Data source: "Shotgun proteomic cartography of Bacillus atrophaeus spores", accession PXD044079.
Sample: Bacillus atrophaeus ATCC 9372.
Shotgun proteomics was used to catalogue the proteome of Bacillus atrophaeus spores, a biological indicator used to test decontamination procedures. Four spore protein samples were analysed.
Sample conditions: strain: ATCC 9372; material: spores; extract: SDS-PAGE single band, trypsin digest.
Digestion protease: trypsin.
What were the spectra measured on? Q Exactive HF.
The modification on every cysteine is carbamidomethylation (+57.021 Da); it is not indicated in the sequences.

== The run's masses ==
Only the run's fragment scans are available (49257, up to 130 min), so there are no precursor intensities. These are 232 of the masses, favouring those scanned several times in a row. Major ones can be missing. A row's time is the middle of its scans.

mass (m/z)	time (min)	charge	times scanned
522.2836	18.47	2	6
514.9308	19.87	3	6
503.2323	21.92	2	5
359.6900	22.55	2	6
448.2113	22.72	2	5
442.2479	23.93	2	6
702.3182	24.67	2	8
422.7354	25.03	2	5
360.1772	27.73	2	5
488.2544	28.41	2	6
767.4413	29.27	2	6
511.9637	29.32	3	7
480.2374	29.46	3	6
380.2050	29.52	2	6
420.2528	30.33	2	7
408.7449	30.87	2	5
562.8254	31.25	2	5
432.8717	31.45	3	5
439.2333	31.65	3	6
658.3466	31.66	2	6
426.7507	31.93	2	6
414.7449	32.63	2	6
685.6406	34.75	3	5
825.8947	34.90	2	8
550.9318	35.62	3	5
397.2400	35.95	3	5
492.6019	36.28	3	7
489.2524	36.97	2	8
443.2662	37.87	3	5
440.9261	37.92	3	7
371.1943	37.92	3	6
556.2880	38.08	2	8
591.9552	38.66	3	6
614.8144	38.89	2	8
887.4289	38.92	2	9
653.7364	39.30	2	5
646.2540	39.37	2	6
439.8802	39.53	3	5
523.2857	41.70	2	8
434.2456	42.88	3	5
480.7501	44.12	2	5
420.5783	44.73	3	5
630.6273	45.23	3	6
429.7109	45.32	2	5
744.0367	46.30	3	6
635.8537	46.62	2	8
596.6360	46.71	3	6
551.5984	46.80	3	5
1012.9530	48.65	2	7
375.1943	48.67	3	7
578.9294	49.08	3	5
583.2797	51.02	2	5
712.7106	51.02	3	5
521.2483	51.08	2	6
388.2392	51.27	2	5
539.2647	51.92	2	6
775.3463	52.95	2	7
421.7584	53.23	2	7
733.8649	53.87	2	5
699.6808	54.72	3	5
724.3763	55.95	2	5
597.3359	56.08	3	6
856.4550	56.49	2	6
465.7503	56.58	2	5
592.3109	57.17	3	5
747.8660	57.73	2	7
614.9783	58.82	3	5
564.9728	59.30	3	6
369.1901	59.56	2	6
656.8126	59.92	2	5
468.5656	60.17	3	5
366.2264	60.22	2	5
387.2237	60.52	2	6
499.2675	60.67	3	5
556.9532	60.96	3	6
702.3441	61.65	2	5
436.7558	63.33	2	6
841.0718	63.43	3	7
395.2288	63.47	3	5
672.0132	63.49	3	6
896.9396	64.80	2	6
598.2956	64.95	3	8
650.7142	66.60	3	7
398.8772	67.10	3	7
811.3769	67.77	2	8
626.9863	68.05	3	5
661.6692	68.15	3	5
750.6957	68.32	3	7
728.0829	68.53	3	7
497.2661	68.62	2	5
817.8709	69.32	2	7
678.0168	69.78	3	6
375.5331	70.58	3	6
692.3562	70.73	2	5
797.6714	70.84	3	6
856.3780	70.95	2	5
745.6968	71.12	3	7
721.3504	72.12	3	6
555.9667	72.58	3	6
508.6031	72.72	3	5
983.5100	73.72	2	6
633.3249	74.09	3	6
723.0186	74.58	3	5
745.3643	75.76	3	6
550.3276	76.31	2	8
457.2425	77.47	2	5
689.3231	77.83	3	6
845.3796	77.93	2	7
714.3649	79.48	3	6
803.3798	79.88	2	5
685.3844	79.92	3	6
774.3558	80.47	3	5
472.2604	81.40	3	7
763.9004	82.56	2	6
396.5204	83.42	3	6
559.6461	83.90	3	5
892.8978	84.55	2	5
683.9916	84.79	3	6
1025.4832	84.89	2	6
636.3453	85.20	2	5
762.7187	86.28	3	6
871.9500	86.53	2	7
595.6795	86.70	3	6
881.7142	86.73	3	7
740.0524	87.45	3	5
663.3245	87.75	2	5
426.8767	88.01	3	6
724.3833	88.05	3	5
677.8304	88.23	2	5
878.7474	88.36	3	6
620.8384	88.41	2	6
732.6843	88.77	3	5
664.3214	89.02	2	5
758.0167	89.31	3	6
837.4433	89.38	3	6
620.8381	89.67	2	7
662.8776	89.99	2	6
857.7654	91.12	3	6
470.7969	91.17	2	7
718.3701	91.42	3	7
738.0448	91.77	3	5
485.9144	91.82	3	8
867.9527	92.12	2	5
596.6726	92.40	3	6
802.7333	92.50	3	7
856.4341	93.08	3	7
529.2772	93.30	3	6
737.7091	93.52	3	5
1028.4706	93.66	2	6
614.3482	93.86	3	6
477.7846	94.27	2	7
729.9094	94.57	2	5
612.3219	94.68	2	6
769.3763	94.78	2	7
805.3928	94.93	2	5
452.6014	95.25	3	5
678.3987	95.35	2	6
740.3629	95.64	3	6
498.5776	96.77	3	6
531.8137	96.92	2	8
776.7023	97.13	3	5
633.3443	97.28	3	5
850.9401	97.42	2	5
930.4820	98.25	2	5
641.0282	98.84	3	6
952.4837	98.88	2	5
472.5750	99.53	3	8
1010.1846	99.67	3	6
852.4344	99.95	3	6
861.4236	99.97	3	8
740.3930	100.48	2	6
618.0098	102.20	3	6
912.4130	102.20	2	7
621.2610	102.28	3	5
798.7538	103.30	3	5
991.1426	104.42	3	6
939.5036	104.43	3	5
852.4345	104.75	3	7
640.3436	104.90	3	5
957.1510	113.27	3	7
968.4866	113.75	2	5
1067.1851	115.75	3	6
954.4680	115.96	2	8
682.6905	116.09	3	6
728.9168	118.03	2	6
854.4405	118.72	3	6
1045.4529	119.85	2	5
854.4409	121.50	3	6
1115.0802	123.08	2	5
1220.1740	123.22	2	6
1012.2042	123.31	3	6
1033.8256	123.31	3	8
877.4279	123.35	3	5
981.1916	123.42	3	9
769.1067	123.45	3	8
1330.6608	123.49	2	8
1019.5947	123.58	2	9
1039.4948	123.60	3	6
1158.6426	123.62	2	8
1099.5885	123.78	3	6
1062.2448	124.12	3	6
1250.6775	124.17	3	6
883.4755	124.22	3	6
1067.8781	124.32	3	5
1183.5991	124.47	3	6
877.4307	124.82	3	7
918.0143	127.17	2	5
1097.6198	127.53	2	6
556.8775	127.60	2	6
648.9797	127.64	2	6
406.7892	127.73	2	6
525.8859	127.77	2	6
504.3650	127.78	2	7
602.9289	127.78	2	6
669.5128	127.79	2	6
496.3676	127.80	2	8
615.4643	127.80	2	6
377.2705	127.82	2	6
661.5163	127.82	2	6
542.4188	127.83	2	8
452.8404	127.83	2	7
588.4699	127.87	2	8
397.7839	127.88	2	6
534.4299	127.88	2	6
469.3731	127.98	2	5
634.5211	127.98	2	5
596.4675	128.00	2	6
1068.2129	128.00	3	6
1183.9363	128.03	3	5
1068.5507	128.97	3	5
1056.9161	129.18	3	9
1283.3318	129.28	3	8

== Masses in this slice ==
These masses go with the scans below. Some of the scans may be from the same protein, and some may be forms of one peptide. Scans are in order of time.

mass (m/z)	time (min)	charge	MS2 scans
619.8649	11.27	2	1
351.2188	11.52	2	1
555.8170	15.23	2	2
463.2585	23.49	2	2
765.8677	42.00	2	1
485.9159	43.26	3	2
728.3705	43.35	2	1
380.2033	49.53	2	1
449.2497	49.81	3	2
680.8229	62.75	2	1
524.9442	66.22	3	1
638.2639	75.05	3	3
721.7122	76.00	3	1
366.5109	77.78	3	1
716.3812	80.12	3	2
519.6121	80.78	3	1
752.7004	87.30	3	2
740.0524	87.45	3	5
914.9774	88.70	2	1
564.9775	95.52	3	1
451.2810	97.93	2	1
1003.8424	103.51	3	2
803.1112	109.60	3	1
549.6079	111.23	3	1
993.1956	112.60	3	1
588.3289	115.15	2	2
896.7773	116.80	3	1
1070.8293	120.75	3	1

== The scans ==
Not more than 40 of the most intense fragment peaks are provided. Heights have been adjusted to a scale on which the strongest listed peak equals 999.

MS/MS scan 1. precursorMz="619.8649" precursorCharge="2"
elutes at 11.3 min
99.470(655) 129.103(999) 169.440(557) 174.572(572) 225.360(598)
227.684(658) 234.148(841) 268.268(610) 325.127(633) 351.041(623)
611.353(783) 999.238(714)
Proposed sequence: KGKDHLIVNSK
Confidence: 60%
Lower-ranked matches: something unlisted 40%
Protein: Oxidoreductase (BATR1942_16265, A0ABM5M227), if the peptide is right
Fragment annotation: 129.10 y1-18, 234.15 y2, 611.35 p-17^2

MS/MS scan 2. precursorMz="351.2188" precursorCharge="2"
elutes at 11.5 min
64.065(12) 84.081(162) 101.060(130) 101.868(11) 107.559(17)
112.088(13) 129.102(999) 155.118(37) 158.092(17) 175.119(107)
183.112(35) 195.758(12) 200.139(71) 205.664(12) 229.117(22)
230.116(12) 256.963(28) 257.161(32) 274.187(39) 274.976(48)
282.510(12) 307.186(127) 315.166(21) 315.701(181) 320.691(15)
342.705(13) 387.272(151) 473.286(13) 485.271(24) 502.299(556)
Proposed sequence: KAGAQVK
Confidence: 80%
Lower-ranked matches: something unlisted 20%
Protein: Glycosyltransferase 2-like domain-containing protein (BATR1942_15800, A0ABM5M1X0), if the peptide is right
Fragment annotation: 129.10 y1-18, 502.30 y5, 84.08 K-17 immonium, 200.14 b2, 183.11 b2-17, 257.16 b3, 485.27 y5-17, 342.71 p-17^2

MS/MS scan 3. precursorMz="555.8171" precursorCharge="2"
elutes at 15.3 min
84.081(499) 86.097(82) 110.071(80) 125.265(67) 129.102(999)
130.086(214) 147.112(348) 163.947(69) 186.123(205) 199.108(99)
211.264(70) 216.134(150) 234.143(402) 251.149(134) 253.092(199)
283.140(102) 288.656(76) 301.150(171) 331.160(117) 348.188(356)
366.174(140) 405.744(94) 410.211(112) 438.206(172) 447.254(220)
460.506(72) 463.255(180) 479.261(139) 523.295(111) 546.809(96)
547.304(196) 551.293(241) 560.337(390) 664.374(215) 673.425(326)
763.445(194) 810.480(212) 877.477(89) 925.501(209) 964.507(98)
Proposed sequence: GKDHLIVNSK
Confidence: 99%
Protein: Oxidoreductase (BATR1942_16265, A0ABM5M227)
Fragment annotation: 129.10 y1-18, 84.08 K-17 immonium, 234.14 y2, 560.34 y5, 348.19 y3, 147.11 y1, 673.43 y6, 551.29 b5, 447.25 y4, 664.37 b6, 130.09 y1-17, 810.48 y7, 925.50 y8, 186.12 b2, 253.09 internal-DH, 547.30 p-17^2, 763.45 b7, 463.26 y8^2, 438.21 b4, 301.15 b3, 216.13 y2-18, 366.17 internal-DHL, 479.26 internal-DHLI, 251.15 internal-HL, 331.16 y3-17, 410.21 a4, 523.30 a5, 283.14 b3-18, 964.51 b9, 546.81 p-18^2, 405.74 y7^2, 877.48 b8, 86.10 L/I immonium, 110.07 H immonium

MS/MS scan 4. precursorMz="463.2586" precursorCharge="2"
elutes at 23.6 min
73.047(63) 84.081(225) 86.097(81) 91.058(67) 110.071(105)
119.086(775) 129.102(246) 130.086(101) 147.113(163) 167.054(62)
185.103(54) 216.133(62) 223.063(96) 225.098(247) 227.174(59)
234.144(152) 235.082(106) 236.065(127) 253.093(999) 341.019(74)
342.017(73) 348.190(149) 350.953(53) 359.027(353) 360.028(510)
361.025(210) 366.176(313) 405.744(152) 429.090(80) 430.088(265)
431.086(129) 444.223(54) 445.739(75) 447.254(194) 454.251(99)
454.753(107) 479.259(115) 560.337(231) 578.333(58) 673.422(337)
Compared with scan 3, the neutral mass is about 185.12 Da lighter. Recurring here: scan 3's y1, y2, y3, y4, y5, y6 and y7^2. Shifted by that mass: that scan's b4 to 253.09 (b2 here), b5 to 366.18 (b3 here), b6 to 479.26 (b4 here), b7 to 578.33 (b5 here).
Proposed sequence: DHLIVNSK
Confidence: 99%
Protein: Oxidoreductase (BATR1942_16265, A0ABM5M227)
Fragment annotation: 253.09 b2, 673.42 y6, 366.18 b3, 225.10 a2, 129.10 y1-18, 560.34 y5, 84.08 K-17 immonium, 447.25 y4, 147.11 y1, 234.14 y2, 405.74 y7^2, 348.19 y3, 479.26 b4, 454.75 p-18^2+i, 235.08 b2-18, 110.07 H immonium, 130.09 y1-17, 454.25 p-18^2, 86.10 L/I immonium, 216.13 y2-18, 227.17 internal-LI, 578.33 b5

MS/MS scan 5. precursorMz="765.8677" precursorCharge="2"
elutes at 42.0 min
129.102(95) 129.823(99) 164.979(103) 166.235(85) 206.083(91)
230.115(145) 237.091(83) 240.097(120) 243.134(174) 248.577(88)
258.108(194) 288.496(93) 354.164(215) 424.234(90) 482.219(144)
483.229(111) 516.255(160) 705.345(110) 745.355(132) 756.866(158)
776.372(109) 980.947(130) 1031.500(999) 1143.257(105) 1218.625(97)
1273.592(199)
Proposed sequence: QELEPSAATQEEAK
Confidence: 90%
Protein: Transcriptional regulator (GntR family) protein (BATR1942_15420, A0ABM5M1K2)
Fragment annotation: 1031.50 y10, 354.16 b3-17, 258.11 b2, 243.13 internal-EL, 516.26 y10^2, 756.87 p-18^2, 230.12 a2, 482.22 b4-18, 240.10 b2-18, 705.35 y6, 776.37 y7, 129.10 y1-18

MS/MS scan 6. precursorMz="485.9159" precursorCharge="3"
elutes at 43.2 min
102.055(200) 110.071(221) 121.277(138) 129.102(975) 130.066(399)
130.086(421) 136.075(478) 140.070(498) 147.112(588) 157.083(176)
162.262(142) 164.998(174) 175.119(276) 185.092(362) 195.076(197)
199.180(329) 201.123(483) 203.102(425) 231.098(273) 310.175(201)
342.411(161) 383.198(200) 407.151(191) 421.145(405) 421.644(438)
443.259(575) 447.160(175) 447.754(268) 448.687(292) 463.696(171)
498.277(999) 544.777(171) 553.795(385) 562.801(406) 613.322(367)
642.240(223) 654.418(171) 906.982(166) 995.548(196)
Proposed sequence: ETTETVDRITYK
Confidence: 99%
Protein: Undecaprenyl-diphosphatase (uppP, A0ABM5M0N4)
Fragment annotation: 498.28 y8^2, 129.10 y1-18, 147.11 y1, 201.12 internal-TV, 136.08 Y immonium, 203.10 a2, 130.09 y1-17, 562.80 y9^2, 553.80 y9-18^2, 613.32 y10^2, 231.10 b2, 447.75 y7^2, 310.18 y2, 102.06 a1, 995.55 y8

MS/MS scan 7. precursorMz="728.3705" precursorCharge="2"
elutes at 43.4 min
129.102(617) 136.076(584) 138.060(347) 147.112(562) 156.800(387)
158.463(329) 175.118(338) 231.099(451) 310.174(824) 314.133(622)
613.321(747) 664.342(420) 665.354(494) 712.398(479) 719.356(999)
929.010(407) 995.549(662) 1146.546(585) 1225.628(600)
The same neutral mass as scan 6, in a different charge state and at about the same time. Shared peaks include that scan's b2, y1, y2, y8 and y10^2.
Proposed sequence: ETTETVDRITYK
Confidence: 85%
Lower-ranked matches: something unlisted 15%
Protein: Undecaprenyl-diphosphatase (uppP, A0ABM5M0N4)
Fragment annotation: 719.36 p-18^2, 310.17 y2, 613.32 y10^2, 995.55 y8, 314.13 b3-18, 129.10 y1-18, 1225.63 y10, 1146.55 b10, 136.08 Y immonium, 147.11 y1, 231.10 b2

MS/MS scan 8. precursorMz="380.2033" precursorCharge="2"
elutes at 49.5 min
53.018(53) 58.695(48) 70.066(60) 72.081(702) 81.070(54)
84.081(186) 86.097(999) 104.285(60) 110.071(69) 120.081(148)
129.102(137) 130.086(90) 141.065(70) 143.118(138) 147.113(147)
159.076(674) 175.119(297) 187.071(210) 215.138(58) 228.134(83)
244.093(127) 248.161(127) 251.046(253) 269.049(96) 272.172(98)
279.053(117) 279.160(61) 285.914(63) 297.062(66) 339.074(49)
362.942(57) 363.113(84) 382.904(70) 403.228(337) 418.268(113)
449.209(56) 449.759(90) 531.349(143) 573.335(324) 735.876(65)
Proposed sequence: DAGILDR
Confidence: 90%
Protein: Glycosyltransferase 2-like domain-containing protein (BATR1942_15800, A0ABM5M1X0)
Fragment annotation: 86.10 L/I immonium, 159.08 a2, 403.23 y3, 573.34 y5, 175.12 y1, 187.07 b2, 244.09 b3

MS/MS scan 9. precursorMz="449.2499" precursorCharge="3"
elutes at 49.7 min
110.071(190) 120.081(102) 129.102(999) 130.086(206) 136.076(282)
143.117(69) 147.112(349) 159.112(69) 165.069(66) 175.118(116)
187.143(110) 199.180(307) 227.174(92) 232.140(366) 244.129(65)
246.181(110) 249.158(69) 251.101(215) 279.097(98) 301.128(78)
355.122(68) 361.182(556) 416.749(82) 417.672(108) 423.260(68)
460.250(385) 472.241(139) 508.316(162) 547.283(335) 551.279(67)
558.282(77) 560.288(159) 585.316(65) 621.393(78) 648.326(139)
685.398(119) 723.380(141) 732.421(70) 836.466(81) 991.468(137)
Proposed sequence: IIKDLDTSVEGR
Confidence: 99%
Protein: Hypoxanthine phosphoribosyltransferase (BATR1942_18950, A0ABN3ZKK4)
Fragment annotation: 361.18 y3, 460.25 y4, 232.14 y2, 547.28 y5, 199.18 a2, 560.29 y10^2, 472.24 internal-KDLD, 648.33 y6, 991.47 y9, 175.12 y1, 227.17 b2, 551.28 y10-18^2

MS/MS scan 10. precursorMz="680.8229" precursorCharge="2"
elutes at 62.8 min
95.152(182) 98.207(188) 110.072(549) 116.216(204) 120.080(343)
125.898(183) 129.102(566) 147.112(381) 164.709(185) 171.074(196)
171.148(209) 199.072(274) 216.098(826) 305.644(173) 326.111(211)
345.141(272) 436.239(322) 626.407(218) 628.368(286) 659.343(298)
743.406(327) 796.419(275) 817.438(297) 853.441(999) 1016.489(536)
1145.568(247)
Proposed sequence: TNEYGFNVTSTK
Confidence: 99%
Protein: DUF2140 family protein (BATR1942_08715, A0ABN3ZES4)
Fragment annotation: 853.44 y8, 216.10 b2, 129.10 y1-18, 147.11 y1, 120.08 F immonium, 436.24 y4, 796.42 y7, 199.07 b2-17, 345.14 b3

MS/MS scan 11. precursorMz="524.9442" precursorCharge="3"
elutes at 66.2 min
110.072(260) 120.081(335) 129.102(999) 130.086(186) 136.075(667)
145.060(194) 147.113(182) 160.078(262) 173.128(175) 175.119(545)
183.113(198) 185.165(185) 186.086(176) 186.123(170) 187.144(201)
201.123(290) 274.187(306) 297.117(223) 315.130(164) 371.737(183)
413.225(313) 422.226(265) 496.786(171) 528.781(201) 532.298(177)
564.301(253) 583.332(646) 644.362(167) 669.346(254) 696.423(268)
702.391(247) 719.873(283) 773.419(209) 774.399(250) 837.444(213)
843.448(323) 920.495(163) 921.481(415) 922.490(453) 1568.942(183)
Proposed sequence: SGSTIAGGVM[Oxidation]LGLTHR
Confidence: 99%
Protein: Undecaprenyl-diphosphatase (uppP, A0ABM5M0N4)
Fragment annotation: 583.33 y5, 175.12 y1, 843.45 y7, 413.23 y3, 696.42 y6, 422.23 y7^2, 110.07 H immonium, 564.30 y11^2, 528.78 y10^2, 145.06 b2, 186.09 internal-AGG, 496.79 y10-64^2, 315.13 b4-18

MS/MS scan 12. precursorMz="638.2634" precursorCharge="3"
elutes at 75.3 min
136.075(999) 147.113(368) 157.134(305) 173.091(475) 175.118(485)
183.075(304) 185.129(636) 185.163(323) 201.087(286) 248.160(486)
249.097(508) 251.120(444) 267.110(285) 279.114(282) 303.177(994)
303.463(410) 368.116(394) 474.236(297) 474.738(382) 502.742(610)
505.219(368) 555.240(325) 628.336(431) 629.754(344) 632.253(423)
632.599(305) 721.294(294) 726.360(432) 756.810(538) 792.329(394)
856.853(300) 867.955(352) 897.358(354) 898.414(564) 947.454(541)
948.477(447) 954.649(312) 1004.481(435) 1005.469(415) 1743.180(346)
Proposed sequence: not identified

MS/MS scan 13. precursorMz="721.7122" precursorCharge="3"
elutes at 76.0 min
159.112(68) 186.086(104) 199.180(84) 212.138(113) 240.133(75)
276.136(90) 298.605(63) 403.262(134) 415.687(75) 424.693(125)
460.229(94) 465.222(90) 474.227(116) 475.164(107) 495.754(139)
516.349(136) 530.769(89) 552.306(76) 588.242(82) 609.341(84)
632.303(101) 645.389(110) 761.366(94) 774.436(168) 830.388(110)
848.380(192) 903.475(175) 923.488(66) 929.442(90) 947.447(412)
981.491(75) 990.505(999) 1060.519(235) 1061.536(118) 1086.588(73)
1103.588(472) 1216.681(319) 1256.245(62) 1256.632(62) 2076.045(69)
Proposed sequence: M[Oxidation]KQDIESVLISEEEIQKK
Confidence: 99%
Protein: Hypoxanthine phosphoribosyltransferase (BATR1942_18950, A0ABN3ZKK4)
Fragment annotation: 990.51 y8, 1103.59 y9, 947.45 b8, 1216.68 y10, 1060.52 b9, 848.38 b7, 903.48 y7, 774.44 y6, 495.75 y8^2, 516.35 y4, 403.26 y3, 424.69 b7^2, 474.23 b8^2, 212.14 b2-64, 645.39 y5, 475.16 internal-SEEE, 632.30 b5, 465.22 b8-18^2, 929.44 b8-18, 276.14 b2, 530.77 b9^2, 552.31 y9^2, 415.69 b7-18^2

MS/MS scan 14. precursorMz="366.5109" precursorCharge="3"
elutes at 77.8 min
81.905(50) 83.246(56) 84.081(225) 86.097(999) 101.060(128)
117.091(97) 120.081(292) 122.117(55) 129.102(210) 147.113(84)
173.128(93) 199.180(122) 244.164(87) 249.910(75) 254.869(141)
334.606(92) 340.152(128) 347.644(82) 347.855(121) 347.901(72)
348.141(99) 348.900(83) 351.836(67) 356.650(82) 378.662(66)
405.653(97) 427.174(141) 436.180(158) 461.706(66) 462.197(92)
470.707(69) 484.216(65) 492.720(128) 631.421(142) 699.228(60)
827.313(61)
Proposed sequence: LIDTPEFPK with a calcium ion in place of two protons (+37.947 Da) (unlocalised)
Confidence: 90%
Protein: Oxidoreductase (BATR1942_16265, A0ABM5M227)
Fragment annotation: 86.10 L/I immonium, 120.08 F immonium, 84.08 K-17 immonium, 129.10 y1-18, 436.18 y7^2, 427.17 y7-18^2, 492.72 y8^2, 199.18 a2, 244.16 y2, 147.11 y1, 378.66 y6^2, 484.22 y8-17^2

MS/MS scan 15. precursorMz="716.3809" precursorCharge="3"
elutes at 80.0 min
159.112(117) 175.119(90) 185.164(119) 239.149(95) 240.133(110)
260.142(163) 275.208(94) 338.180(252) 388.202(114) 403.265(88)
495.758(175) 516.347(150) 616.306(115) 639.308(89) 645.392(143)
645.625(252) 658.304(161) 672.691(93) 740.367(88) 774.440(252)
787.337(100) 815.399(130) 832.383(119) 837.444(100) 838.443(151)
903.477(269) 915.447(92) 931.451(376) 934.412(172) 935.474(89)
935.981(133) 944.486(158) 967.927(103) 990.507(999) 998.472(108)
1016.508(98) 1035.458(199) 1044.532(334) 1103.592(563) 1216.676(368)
Relative to scan 13, this peptide measures about 15.99 Da lighter. Shared peaks include that scan's y4, y5, y6, y7, y8, y8^2, y9 and y10. Shifted by that mass: scan 13's b2 to 260.14, b5 to 616.31, b7 to 832.38, b8 to 931.45, b9 to 1044.53.
Proposed sequence: MKQDIESVLISEEEIQKK
Confidence: 99%
Protein: Hypoxanthine phosphoribosyltransferase (BATR1942_18950, A0ABN3ZKK4)
Fragment annotation: 990.51 y8, 1103.59 y9, 931.45 b8, 1216.68 y10, 1044.53 b9, 903.48 y7, 774.44 y6, 495.76 y8^2, 260.14 b2, 944.49 y16^2, 516.35 y4, 645.39 y5, 935.98 y16-17^2, 832.38 b7, 616.31 b5, 388.20 b3, 275.21 y2, 403.27 y3

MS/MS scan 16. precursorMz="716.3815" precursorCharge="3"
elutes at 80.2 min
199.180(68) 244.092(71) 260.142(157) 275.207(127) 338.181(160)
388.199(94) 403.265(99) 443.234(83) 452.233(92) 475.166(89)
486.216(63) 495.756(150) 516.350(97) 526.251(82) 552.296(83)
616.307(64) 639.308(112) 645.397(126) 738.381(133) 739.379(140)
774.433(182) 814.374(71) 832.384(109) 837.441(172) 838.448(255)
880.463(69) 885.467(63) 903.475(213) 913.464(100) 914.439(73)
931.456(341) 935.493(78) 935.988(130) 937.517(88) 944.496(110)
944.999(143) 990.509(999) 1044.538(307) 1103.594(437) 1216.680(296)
Same precursor as scan 15 and at about the same time. Recurring here: that scan's y5, y6, y7, y8, y8^2, y9, y10 and y16^2.
Proposed sequence: MKQDIESVLISEEEIQKK
Confidence: 99%
Protein: Hypoxanthine phosphoribosyltransferase (BATR1942_18950, A0ABN3ZKK4)
Fragment annotation: 990.51 y8, 1103.59 y9, 931.46 b8, 1044.54 b9, 1216.68 y10, 903.48 y7, 774.43 y6, 260.14 b2, 495.76 y8^2, 945.00 y16^2+i, 935.99 y16-17^2, 275.21 y2, 645.40 y5, 944.50 y16^2, 832.38 b7, 403.27 y3, 516.35 y4, 388.20 b3, 475.17 internal-SEEE, 443.23 y7-18^2, 552.30 y9^2, 935.49 y16-18^2, 914.44 b8-17, 244.09 internal-QD, 814.37 b7-18, 880.46 y15^2, 616.31 b5, 885.47 y7-18, 486.22 internal-QDIE

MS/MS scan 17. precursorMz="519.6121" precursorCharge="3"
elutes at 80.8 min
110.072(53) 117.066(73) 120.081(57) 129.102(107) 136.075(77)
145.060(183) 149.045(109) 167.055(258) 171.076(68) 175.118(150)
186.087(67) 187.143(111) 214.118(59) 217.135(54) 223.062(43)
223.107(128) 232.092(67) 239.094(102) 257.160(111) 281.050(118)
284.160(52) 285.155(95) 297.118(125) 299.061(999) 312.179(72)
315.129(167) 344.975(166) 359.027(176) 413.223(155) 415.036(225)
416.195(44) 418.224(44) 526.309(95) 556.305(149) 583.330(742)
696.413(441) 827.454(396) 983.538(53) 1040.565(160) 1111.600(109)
Relative to scan 11, this peptide measures about 16.00 Da lighter. The peaks in common include scan 11's b2, y1, y3, y5 and y6. Shifted by that mass, divided by the ion's charge: scan 11's y7 to 827.45, y11^2 to 556.31.
Proposed sequence: SGSTIAGGVMLGLTHR
Confidence: 99%
Protein: Undecaprenyl-diphosphatase (uppP, A0ABM5M0N4)
Fragment annotation: 583.33 y5, 696.41 y6, 827.45 y7, 145.06 b2, 315.13 b4-18, 1040.57 y10, 413.22 y3, 175.12 y1, 556.31 y11^2, 1111.60 y11, 285.16 internal-AGGV, 526.31 y4, 117.07 a2, 312.18 y2, 186.09 internal-AGG, 232.09 b3, 214.12 internal-GGV, 983.54 y9, 110.07 H immonium

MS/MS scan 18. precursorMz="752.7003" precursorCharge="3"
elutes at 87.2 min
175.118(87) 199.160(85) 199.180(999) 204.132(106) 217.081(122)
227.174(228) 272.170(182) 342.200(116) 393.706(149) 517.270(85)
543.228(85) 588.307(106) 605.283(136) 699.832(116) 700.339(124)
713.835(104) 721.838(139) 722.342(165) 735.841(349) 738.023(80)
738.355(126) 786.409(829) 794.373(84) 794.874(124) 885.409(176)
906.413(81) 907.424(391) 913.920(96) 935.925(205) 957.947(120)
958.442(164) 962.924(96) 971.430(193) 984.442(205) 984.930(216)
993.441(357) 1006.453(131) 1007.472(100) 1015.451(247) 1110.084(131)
Proposed sequence: LIDTPEFPKEYVPTAANQGK, carrying a calcium ion in place of two protons (+37.947 Da) at an undetermined site
Confidence: 40%
Lower-ranked matches: something unlisted 60%
Protein: Oxidoreductase (BATR1942_16265, A0ABM5M227), if the peptide is right
Fragment annotation: 199.18 a2, 786.41 y8, 907.42 y16^2, 735.84 b12^2, 1015.45 y18^2, 227.17 b2, 958.44 y17^2+i, 393.71 y8^2, 1006.45 y18-18^2, 794.87 y14^2+i, 217.08 internal-DT, 957.95 y17^2, 342.20 b3, 588.31 y6, 204.13 y2, 517.27 y5, 794.37 y14^2

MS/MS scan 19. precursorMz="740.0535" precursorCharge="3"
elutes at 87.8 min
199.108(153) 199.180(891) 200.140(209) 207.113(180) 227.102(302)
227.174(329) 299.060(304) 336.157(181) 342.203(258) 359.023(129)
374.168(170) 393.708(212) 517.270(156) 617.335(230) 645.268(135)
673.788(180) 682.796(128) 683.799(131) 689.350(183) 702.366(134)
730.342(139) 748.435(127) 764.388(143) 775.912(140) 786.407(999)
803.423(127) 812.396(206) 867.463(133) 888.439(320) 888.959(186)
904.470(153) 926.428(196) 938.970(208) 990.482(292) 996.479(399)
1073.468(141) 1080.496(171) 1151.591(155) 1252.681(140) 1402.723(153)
Proposed sequence: LIDTPEFPKEYVPTAANQGK
Confidence: 90%
Protein: Oxidoreductase (BATR1942_16265, A0ABM5M227)
Fragment annotation: 786.41 y8, 199.18 a2, 996.48 y18^2, 227.17 b2, 888.44 y16^2, 227.10 internal-PE, 342.20 b3, 393.71 y8^2, 938.97 y17^2, 689.35 y7, 374.17 internal-PEF, 517.27 y5, 1402.72 y13, 199.11 internal-TP, 867.46 y9-18

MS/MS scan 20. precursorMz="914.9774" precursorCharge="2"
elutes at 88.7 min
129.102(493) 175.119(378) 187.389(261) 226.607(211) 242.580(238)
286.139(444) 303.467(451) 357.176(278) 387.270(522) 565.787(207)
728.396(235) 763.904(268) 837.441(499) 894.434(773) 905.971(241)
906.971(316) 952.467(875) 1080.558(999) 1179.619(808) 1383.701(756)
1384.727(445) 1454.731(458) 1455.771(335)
Proposed sequence: TTTAAGFVKDTAYDVIR
Confidence: 90%
Protein: Glycerophosphoryl diester phosphodiesterase (BATR1942_10395, A0ABM5LYK2)
Fragment annotation: 1080.56 y9, 952.47 y8, 1179.62 y10, 1383.70 y12, 387.27 y3, 837.44 y7, 1454.73 y13, 286.14 b3-18, 175.12 y1, 357.18 b4-18, 905.97 p-18^2

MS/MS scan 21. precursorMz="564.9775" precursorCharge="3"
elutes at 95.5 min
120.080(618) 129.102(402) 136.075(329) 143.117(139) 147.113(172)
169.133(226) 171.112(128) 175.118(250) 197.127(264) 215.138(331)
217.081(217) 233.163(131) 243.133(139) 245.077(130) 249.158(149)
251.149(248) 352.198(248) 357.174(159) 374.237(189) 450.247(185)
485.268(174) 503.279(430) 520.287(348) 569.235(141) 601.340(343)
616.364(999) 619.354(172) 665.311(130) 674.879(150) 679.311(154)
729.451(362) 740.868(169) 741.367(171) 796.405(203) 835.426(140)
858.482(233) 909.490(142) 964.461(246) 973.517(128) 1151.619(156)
Proposed sequence: LHTPAVTDEIIENLK
Confidence: 99%
Protein: Glycerophosphoryl diester phosphodiesterase (BATR1942_10395, A0ABM5LYK2)
Fragment annotation: 616.36 y5, 503.28 y4, 129.10 y1-18, 729.45 y6, 520.29 b5, 601.34 b6-18, 215.14 internal-EI-28, 352.20 b3, 251.15 b2, 964.46 b9, 858.48 y7, 217.08 internal-TD, 374.24 y3, 485.27 y4-18, 147.11 y1, 619.35 b6, 357.17 internal-IEN, 835.43 b8, 243.13 internal-EI, 143.12 internal-AV-28, 245.08 internal-DE, 973.52 y8, 171.11 internal-AV

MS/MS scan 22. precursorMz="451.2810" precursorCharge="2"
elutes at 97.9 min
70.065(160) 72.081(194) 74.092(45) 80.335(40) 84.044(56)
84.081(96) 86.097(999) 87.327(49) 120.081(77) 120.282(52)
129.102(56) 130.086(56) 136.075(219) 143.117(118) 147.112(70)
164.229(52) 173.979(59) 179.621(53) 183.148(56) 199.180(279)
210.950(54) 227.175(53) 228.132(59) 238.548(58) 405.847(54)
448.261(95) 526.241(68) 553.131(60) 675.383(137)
Proposed sequence: ILNLLGMK
Confidence: 90%
Protein: Undecaprenyl-diphosphatase (uppP, A0ABM5M0N4)
Fragment annotation: 86.10 L/I immonium, 199.18 a2, 675.38 y6, 84.08 K-17 immonium, 448.26 y4, 147.11 y1, 129.10 y1-18, 130.09 y1-17, 227.18 b2

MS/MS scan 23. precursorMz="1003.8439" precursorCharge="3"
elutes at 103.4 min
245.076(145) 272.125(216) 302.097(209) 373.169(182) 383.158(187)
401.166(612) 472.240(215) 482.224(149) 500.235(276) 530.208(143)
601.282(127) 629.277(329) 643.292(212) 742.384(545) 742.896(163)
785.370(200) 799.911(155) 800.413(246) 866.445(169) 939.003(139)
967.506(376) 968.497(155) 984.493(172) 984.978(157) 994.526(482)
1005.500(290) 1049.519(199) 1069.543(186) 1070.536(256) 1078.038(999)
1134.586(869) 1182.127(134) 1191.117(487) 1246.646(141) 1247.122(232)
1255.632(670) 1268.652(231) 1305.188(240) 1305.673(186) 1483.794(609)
Proposed sequence: no confident match

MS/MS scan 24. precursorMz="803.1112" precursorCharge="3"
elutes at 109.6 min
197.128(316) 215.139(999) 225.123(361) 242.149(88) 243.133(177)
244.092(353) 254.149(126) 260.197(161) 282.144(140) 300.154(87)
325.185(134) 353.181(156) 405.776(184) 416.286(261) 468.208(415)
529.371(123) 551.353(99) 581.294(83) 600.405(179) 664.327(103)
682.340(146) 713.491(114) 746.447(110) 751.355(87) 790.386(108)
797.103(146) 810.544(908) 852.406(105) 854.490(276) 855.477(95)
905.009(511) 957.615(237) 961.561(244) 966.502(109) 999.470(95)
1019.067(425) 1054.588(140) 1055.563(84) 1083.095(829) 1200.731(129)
Proposed sequence: ELGADLTSEYKDKFPLAIGVLK
Confidence: 99%
Protein: Hypoxanthine phosphoribosyltransferase (BATR1942_18950, A0ABN3ZKK4)
Fragment annotation: 215.14 a2, 810.54 y8, 1083.10 y20^2, 905.01 y16^2, 1019.07 y18^2, 468.21 b5-18, 225.12 b2-18, 244.09 internal-GAD, 854.49 y15^2, 416.29 y4, 961.56 y17^2, 957.62 y9, 405.78 y8^2, 600.41 y6, 243.13 b2, 260.20 y2, 353.18 b4-18, 682.34 b7-18, 797.10 p-18^3, 282.14 b3-18, 1054.59 y19^2, 1200.73 y11, 529.37 y5, 713.49 y7, 746.45 y13^2, 790.39 b14-18^2, 551.35 internal-PLAIGV, 242.15 internal-LGA, 300.15 b3, 581.29 b6-18

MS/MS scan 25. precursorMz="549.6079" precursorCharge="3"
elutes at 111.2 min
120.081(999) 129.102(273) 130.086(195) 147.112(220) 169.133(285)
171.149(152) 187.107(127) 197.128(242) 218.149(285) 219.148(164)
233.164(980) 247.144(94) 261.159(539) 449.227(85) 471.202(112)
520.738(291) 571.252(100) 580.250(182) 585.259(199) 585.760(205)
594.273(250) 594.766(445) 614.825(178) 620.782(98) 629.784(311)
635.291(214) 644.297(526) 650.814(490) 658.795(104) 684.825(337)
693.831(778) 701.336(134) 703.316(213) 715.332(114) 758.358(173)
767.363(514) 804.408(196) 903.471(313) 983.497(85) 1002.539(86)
Proposed sequence: LFVVGGAGSLFVDEAK with a calcium ion in place of two protons (+37.947 Da) (unlocalised)
Confidence: 40%
Lower-ranked matches: something unlisted 60%
Protein: Oxidoreductase (BATR1942_16265, A0ABM5M227), if the peptide is right
Fragment annotation: 120.08 F immonium, 233.16 a2, 693.83 y14^2, 261.16 b2, 644.30 y13^2, 767.36 y15^2, 594.77 y12^2, 684.83 y14-18^2, 218.15 y2, 129.10 y1-18, 147.11 y1, 635.29 y13-18^2, 585.76 y12-18^2, 130.09 y1-17, 758.36 y15-18^2, 219.15 internal-FV-28, 247.14 internal-FV

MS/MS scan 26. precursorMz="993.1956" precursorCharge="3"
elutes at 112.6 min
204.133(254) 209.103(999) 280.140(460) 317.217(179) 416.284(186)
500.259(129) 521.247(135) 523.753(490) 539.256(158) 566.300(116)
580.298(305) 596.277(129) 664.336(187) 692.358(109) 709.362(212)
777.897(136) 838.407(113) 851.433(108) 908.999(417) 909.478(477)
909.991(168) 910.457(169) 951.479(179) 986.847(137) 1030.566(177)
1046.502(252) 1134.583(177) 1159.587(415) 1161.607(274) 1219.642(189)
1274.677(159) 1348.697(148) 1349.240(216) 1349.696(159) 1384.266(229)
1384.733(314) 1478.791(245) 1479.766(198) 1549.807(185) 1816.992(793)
Proposed sequence: no reliable match

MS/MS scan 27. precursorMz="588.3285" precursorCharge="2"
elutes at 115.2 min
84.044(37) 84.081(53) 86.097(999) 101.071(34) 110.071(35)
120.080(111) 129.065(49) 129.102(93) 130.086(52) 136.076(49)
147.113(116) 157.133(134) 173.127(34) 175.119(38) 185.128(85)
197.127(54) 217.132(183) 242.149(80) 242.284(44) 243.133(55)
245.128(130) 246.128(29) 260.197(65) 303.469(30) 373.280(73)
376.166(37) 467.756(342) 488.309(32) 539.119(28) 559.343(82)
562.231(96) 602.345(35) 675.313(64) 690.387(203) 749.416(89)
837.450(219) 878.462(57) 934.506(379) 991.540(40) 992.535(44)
Proposed sequence: GALPFMADLLK
Confidence: 99%
Protein: Hypoxanthine phosphoribosyltransferase (BATR1942_18950, A0ABN3ZKK4)
Fragment annotation: 86.10 L/I immonium, 934.51 y8, 467.76 y8^2, 837.45 y7, 690.39 y6, 217.13 internal-PF-28, 157.13 internal-AL-28, 245.13 internal-PF, 147.11 y1, 120.08 F immonium, 562.23 internal-PFMAD, 129.10 y1-18, 185.13 internal-AL, 559.34 y5, 242.15 b3, 373.28 y3, 260.20 y2, 675.31 internal-PFMADL, 84.08 K-17 immonium, 130.09 y1-17, 129.07 b2, 376.17 internal-PFM, 101.07 a2, 488.31 y4

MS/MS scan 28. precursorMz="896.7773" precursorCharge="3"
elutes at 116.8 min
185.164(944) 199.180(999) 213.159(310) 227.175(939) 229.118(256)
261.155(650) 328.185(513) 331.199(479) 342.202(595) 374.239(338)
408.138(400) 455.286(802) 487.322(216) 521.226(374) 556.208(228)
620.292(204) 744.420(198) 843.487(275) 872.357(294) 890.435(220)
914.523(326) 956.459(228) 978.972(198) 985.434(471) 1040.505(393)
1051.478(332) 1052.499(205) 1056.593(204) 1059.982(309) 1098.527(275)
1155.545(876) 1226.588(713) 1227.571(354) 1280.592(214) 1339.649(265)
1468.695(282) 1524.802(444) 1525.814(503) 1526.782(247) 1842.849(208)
Proposed sequence: LVDYELIDSTAELAGILDCEHPSK
Confidence: 99%
Protein: Transcriptional regulator (GntR family) protein (BATR1942_15420, A0ABM5M1K2)
Fragment annotation: 185.16 a2, 1155.55 y10, 1226.59 y11, 342.20 internal-LID, 328.19 b3, 331.20 y3, 985.43 y8, 408.14 internal-DYE, 521.23 internal-DYEL, 213.16 b2, 872.36 y7, 1468.70 y13, 1098.53 y9, 1339.65 y12, 1842.85 y17, 620.29 b5

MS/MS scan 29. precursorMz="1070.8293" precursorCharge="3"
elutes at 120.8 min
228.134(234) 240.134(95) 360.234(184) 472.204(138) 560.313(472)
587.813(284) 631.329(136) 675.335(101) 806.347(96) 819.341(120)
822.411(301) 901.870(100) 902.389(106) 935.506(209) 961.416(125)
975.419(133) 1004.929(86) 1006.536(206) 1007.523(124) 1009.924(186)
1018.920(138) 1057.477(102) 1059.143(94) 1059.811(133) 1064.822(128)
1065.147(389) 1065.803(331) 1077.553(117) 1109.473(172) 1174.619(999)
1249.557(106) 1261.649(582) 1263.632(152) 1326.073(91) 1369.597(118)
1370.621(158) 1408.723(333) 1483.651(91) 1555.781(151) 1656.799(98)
Proposed sequence: NLEDLQNTDSISWTFFSPAAIFDAEGKR with a calcium ion in place of two protons (+37.947 Da); the site is not settled
Confidence: 90%
Protein: Oxidoreductase (BATR1942_16265, A0ABM5M227)
Fragment annotation: 1174.62 y11, 1261.65 y12, 560.31 y5, 1065.15 p-17^3, 1408.72 y13, 822.41 y7, 587.81 y11^2, 228.13 b2, 935.51 y8, 1006.54 y9, 360.23 y3, 1555.78 y14, 472.20 b4, 631.33 y12^2, 1064.82 p-18^3, 1077.55 y10, 1249.56 y22^2, 675.34 y6, 240.13 internal-PAA, 1483.65 y26-17^2

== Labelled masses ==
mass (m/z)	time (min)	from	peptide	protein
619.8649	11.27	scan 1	KGKDHLIVNSK (uncertain)	Oxidoreductase (A0ABM5M227), if the peptide is right
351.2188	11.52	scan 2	KAGAQVK (uncertain)	Glycosyltransferase 2-like domain-containing protein (A0ABM5M1X0), if the peptide is right
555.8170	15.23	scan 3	GKDHLIVNSK	Oxidoreductase (A0ABM5M227)
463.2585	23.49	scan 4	DHLIVNSK	Oxidoreductase (A0ABM5M227)
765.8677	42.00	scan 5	QELEPSAATQEEAK	Transcriptional regulator (GntR family) protein (A0ABM5M1K2)
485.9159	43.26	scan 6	ETTETVDRITYK	uppP
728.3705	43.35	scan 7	ETTETVDRITYK	uppP
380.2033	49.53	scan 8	DAGILDR	Glycosyltransferase 2-like domain-containing protein (A0ABM5M1X0)
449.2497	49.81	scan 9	IIKDLDTSVEGR	Hypoxanthine phosphoribosyltransferase (A0ABN3ZKK4)
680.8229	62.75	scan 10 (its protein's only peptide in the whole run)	TNEYGFNVTSTK	DUF2140 family protein (A0ABN3ZES4) (rests on one peptide)
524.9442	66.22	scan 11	SGSTIAGGVM[Oxidation]LGLTHR	uppP
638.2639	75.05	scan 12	no label	-
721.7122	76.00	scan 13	M[Oxidation]KQDIESVLISEEEIQKK	Hypoxanthine phosphoribosyltransferase (A0ABN3ZKK4)
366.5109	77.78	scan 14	LIDTPEFPK and a calcium ion in place of two protons (+37.947 Da), position not fixed by the fragments	Oxidoreductase (A0ABM5M227)
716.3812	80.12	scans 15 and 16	MKQDIESVLISEEEIQKK	Hypoxanthine phosphoribosyltransferase (A0ABN3ZKK4)
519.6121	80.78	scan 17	SGSTIAGGVMLGLTHR	uppP
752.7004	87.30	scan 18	LIDTPEFPKEYVPTAANQGK + a calcium ion in place of two protons (+37.947 Da) (site open) (only a guess)	Oxidoreductase (A0ABM5M227), if the peptide is right
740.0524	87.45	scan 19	LIDTPEFPKEYVPTAANQGK	Oxidoreductase (A0ABM5M227)
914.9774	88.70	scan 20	TTTAAGFVKDTAYDVIR	Glycerophosphoryl diester phosphodiesterase (A0ABM5LYK2)
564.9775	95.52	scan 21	LHTPAVTDEIIENLK	Glycerophosphoryl diester phosphodiesterase (A0ABM5LYK2)
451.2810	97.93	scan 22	ILNLLGMK	uppP
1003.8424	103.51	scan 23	no label	-
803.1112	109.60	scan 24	ELGADLTSEYKDKFPLAIGVLK	Hypoxanthine phosphoribosyltransferase (A0ABN3ZKK4)
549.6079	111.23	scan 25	LFVVGGAGSLFVDEAK + a calcium ion in place of two protons (+37.947 Da) (site open) (only a guess)	Oxidoreductase (A0ABM5M227), if the peptide is right
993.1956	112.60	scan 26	no label	-
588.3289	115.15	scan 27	GALPFMADLLK	Hypoxanthine phosphoribosyltransferase (A0ABN3ZKK4)
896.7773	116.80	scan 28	LVDYELIDSTAELAGILDCEHPSK	Transcriptional regulator (GntR family) protein (A0ABM5M1K2)
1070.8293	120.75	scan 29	NLEDLQNTDSISWTFFSPAAIFDAEGKR, carrying a calcium ion in place of two protons (+37.947 Da) at an undetermined site	Oxidoreductase (A0ABM5M227)

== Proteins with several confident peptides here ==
- Scans 3, 4, 14, 19 and 29: 5 peptides of Oxidoreductase (BATR1942_16265, A0ABM5M227). These scans cover residues 115-162 and 169-178 of its 213 residues. Scans 1, 18 and 25 may belong here too.
- Scans 5 and 28: 2 peptides of Transcriptional regulator (GntR family) protein (BATR1942_15420, A0ABM5M1K2). These scans cover residues 104-127 and 183-196 of its 243 residues.
- Scans 6, 7, 11, 17 and 22: 3 peptides of Undecaprenyl-diphosphatase (uppP, A0ABM5M0N4). These scans cover residues 72-79, 147-158 and 178-193 of its 276 residues.
- Scans 9, 13, 15, 16, 24 and 27: 4 peptides of Hypoxanthine phosphoribosyltransferase (BATR1942_18950, A0ABN3ZKK4). These scans cover residues 1-18, 21-53 and 81-92 of its 179 residues.
- Scans 20 and 21: 2 peptides of Glycerophosphoryl diester phosphodiesterase (BATR1942_10395, A0ABM5LYK2). These scans cover residues 56-72 and 186-200 of its 247 residues.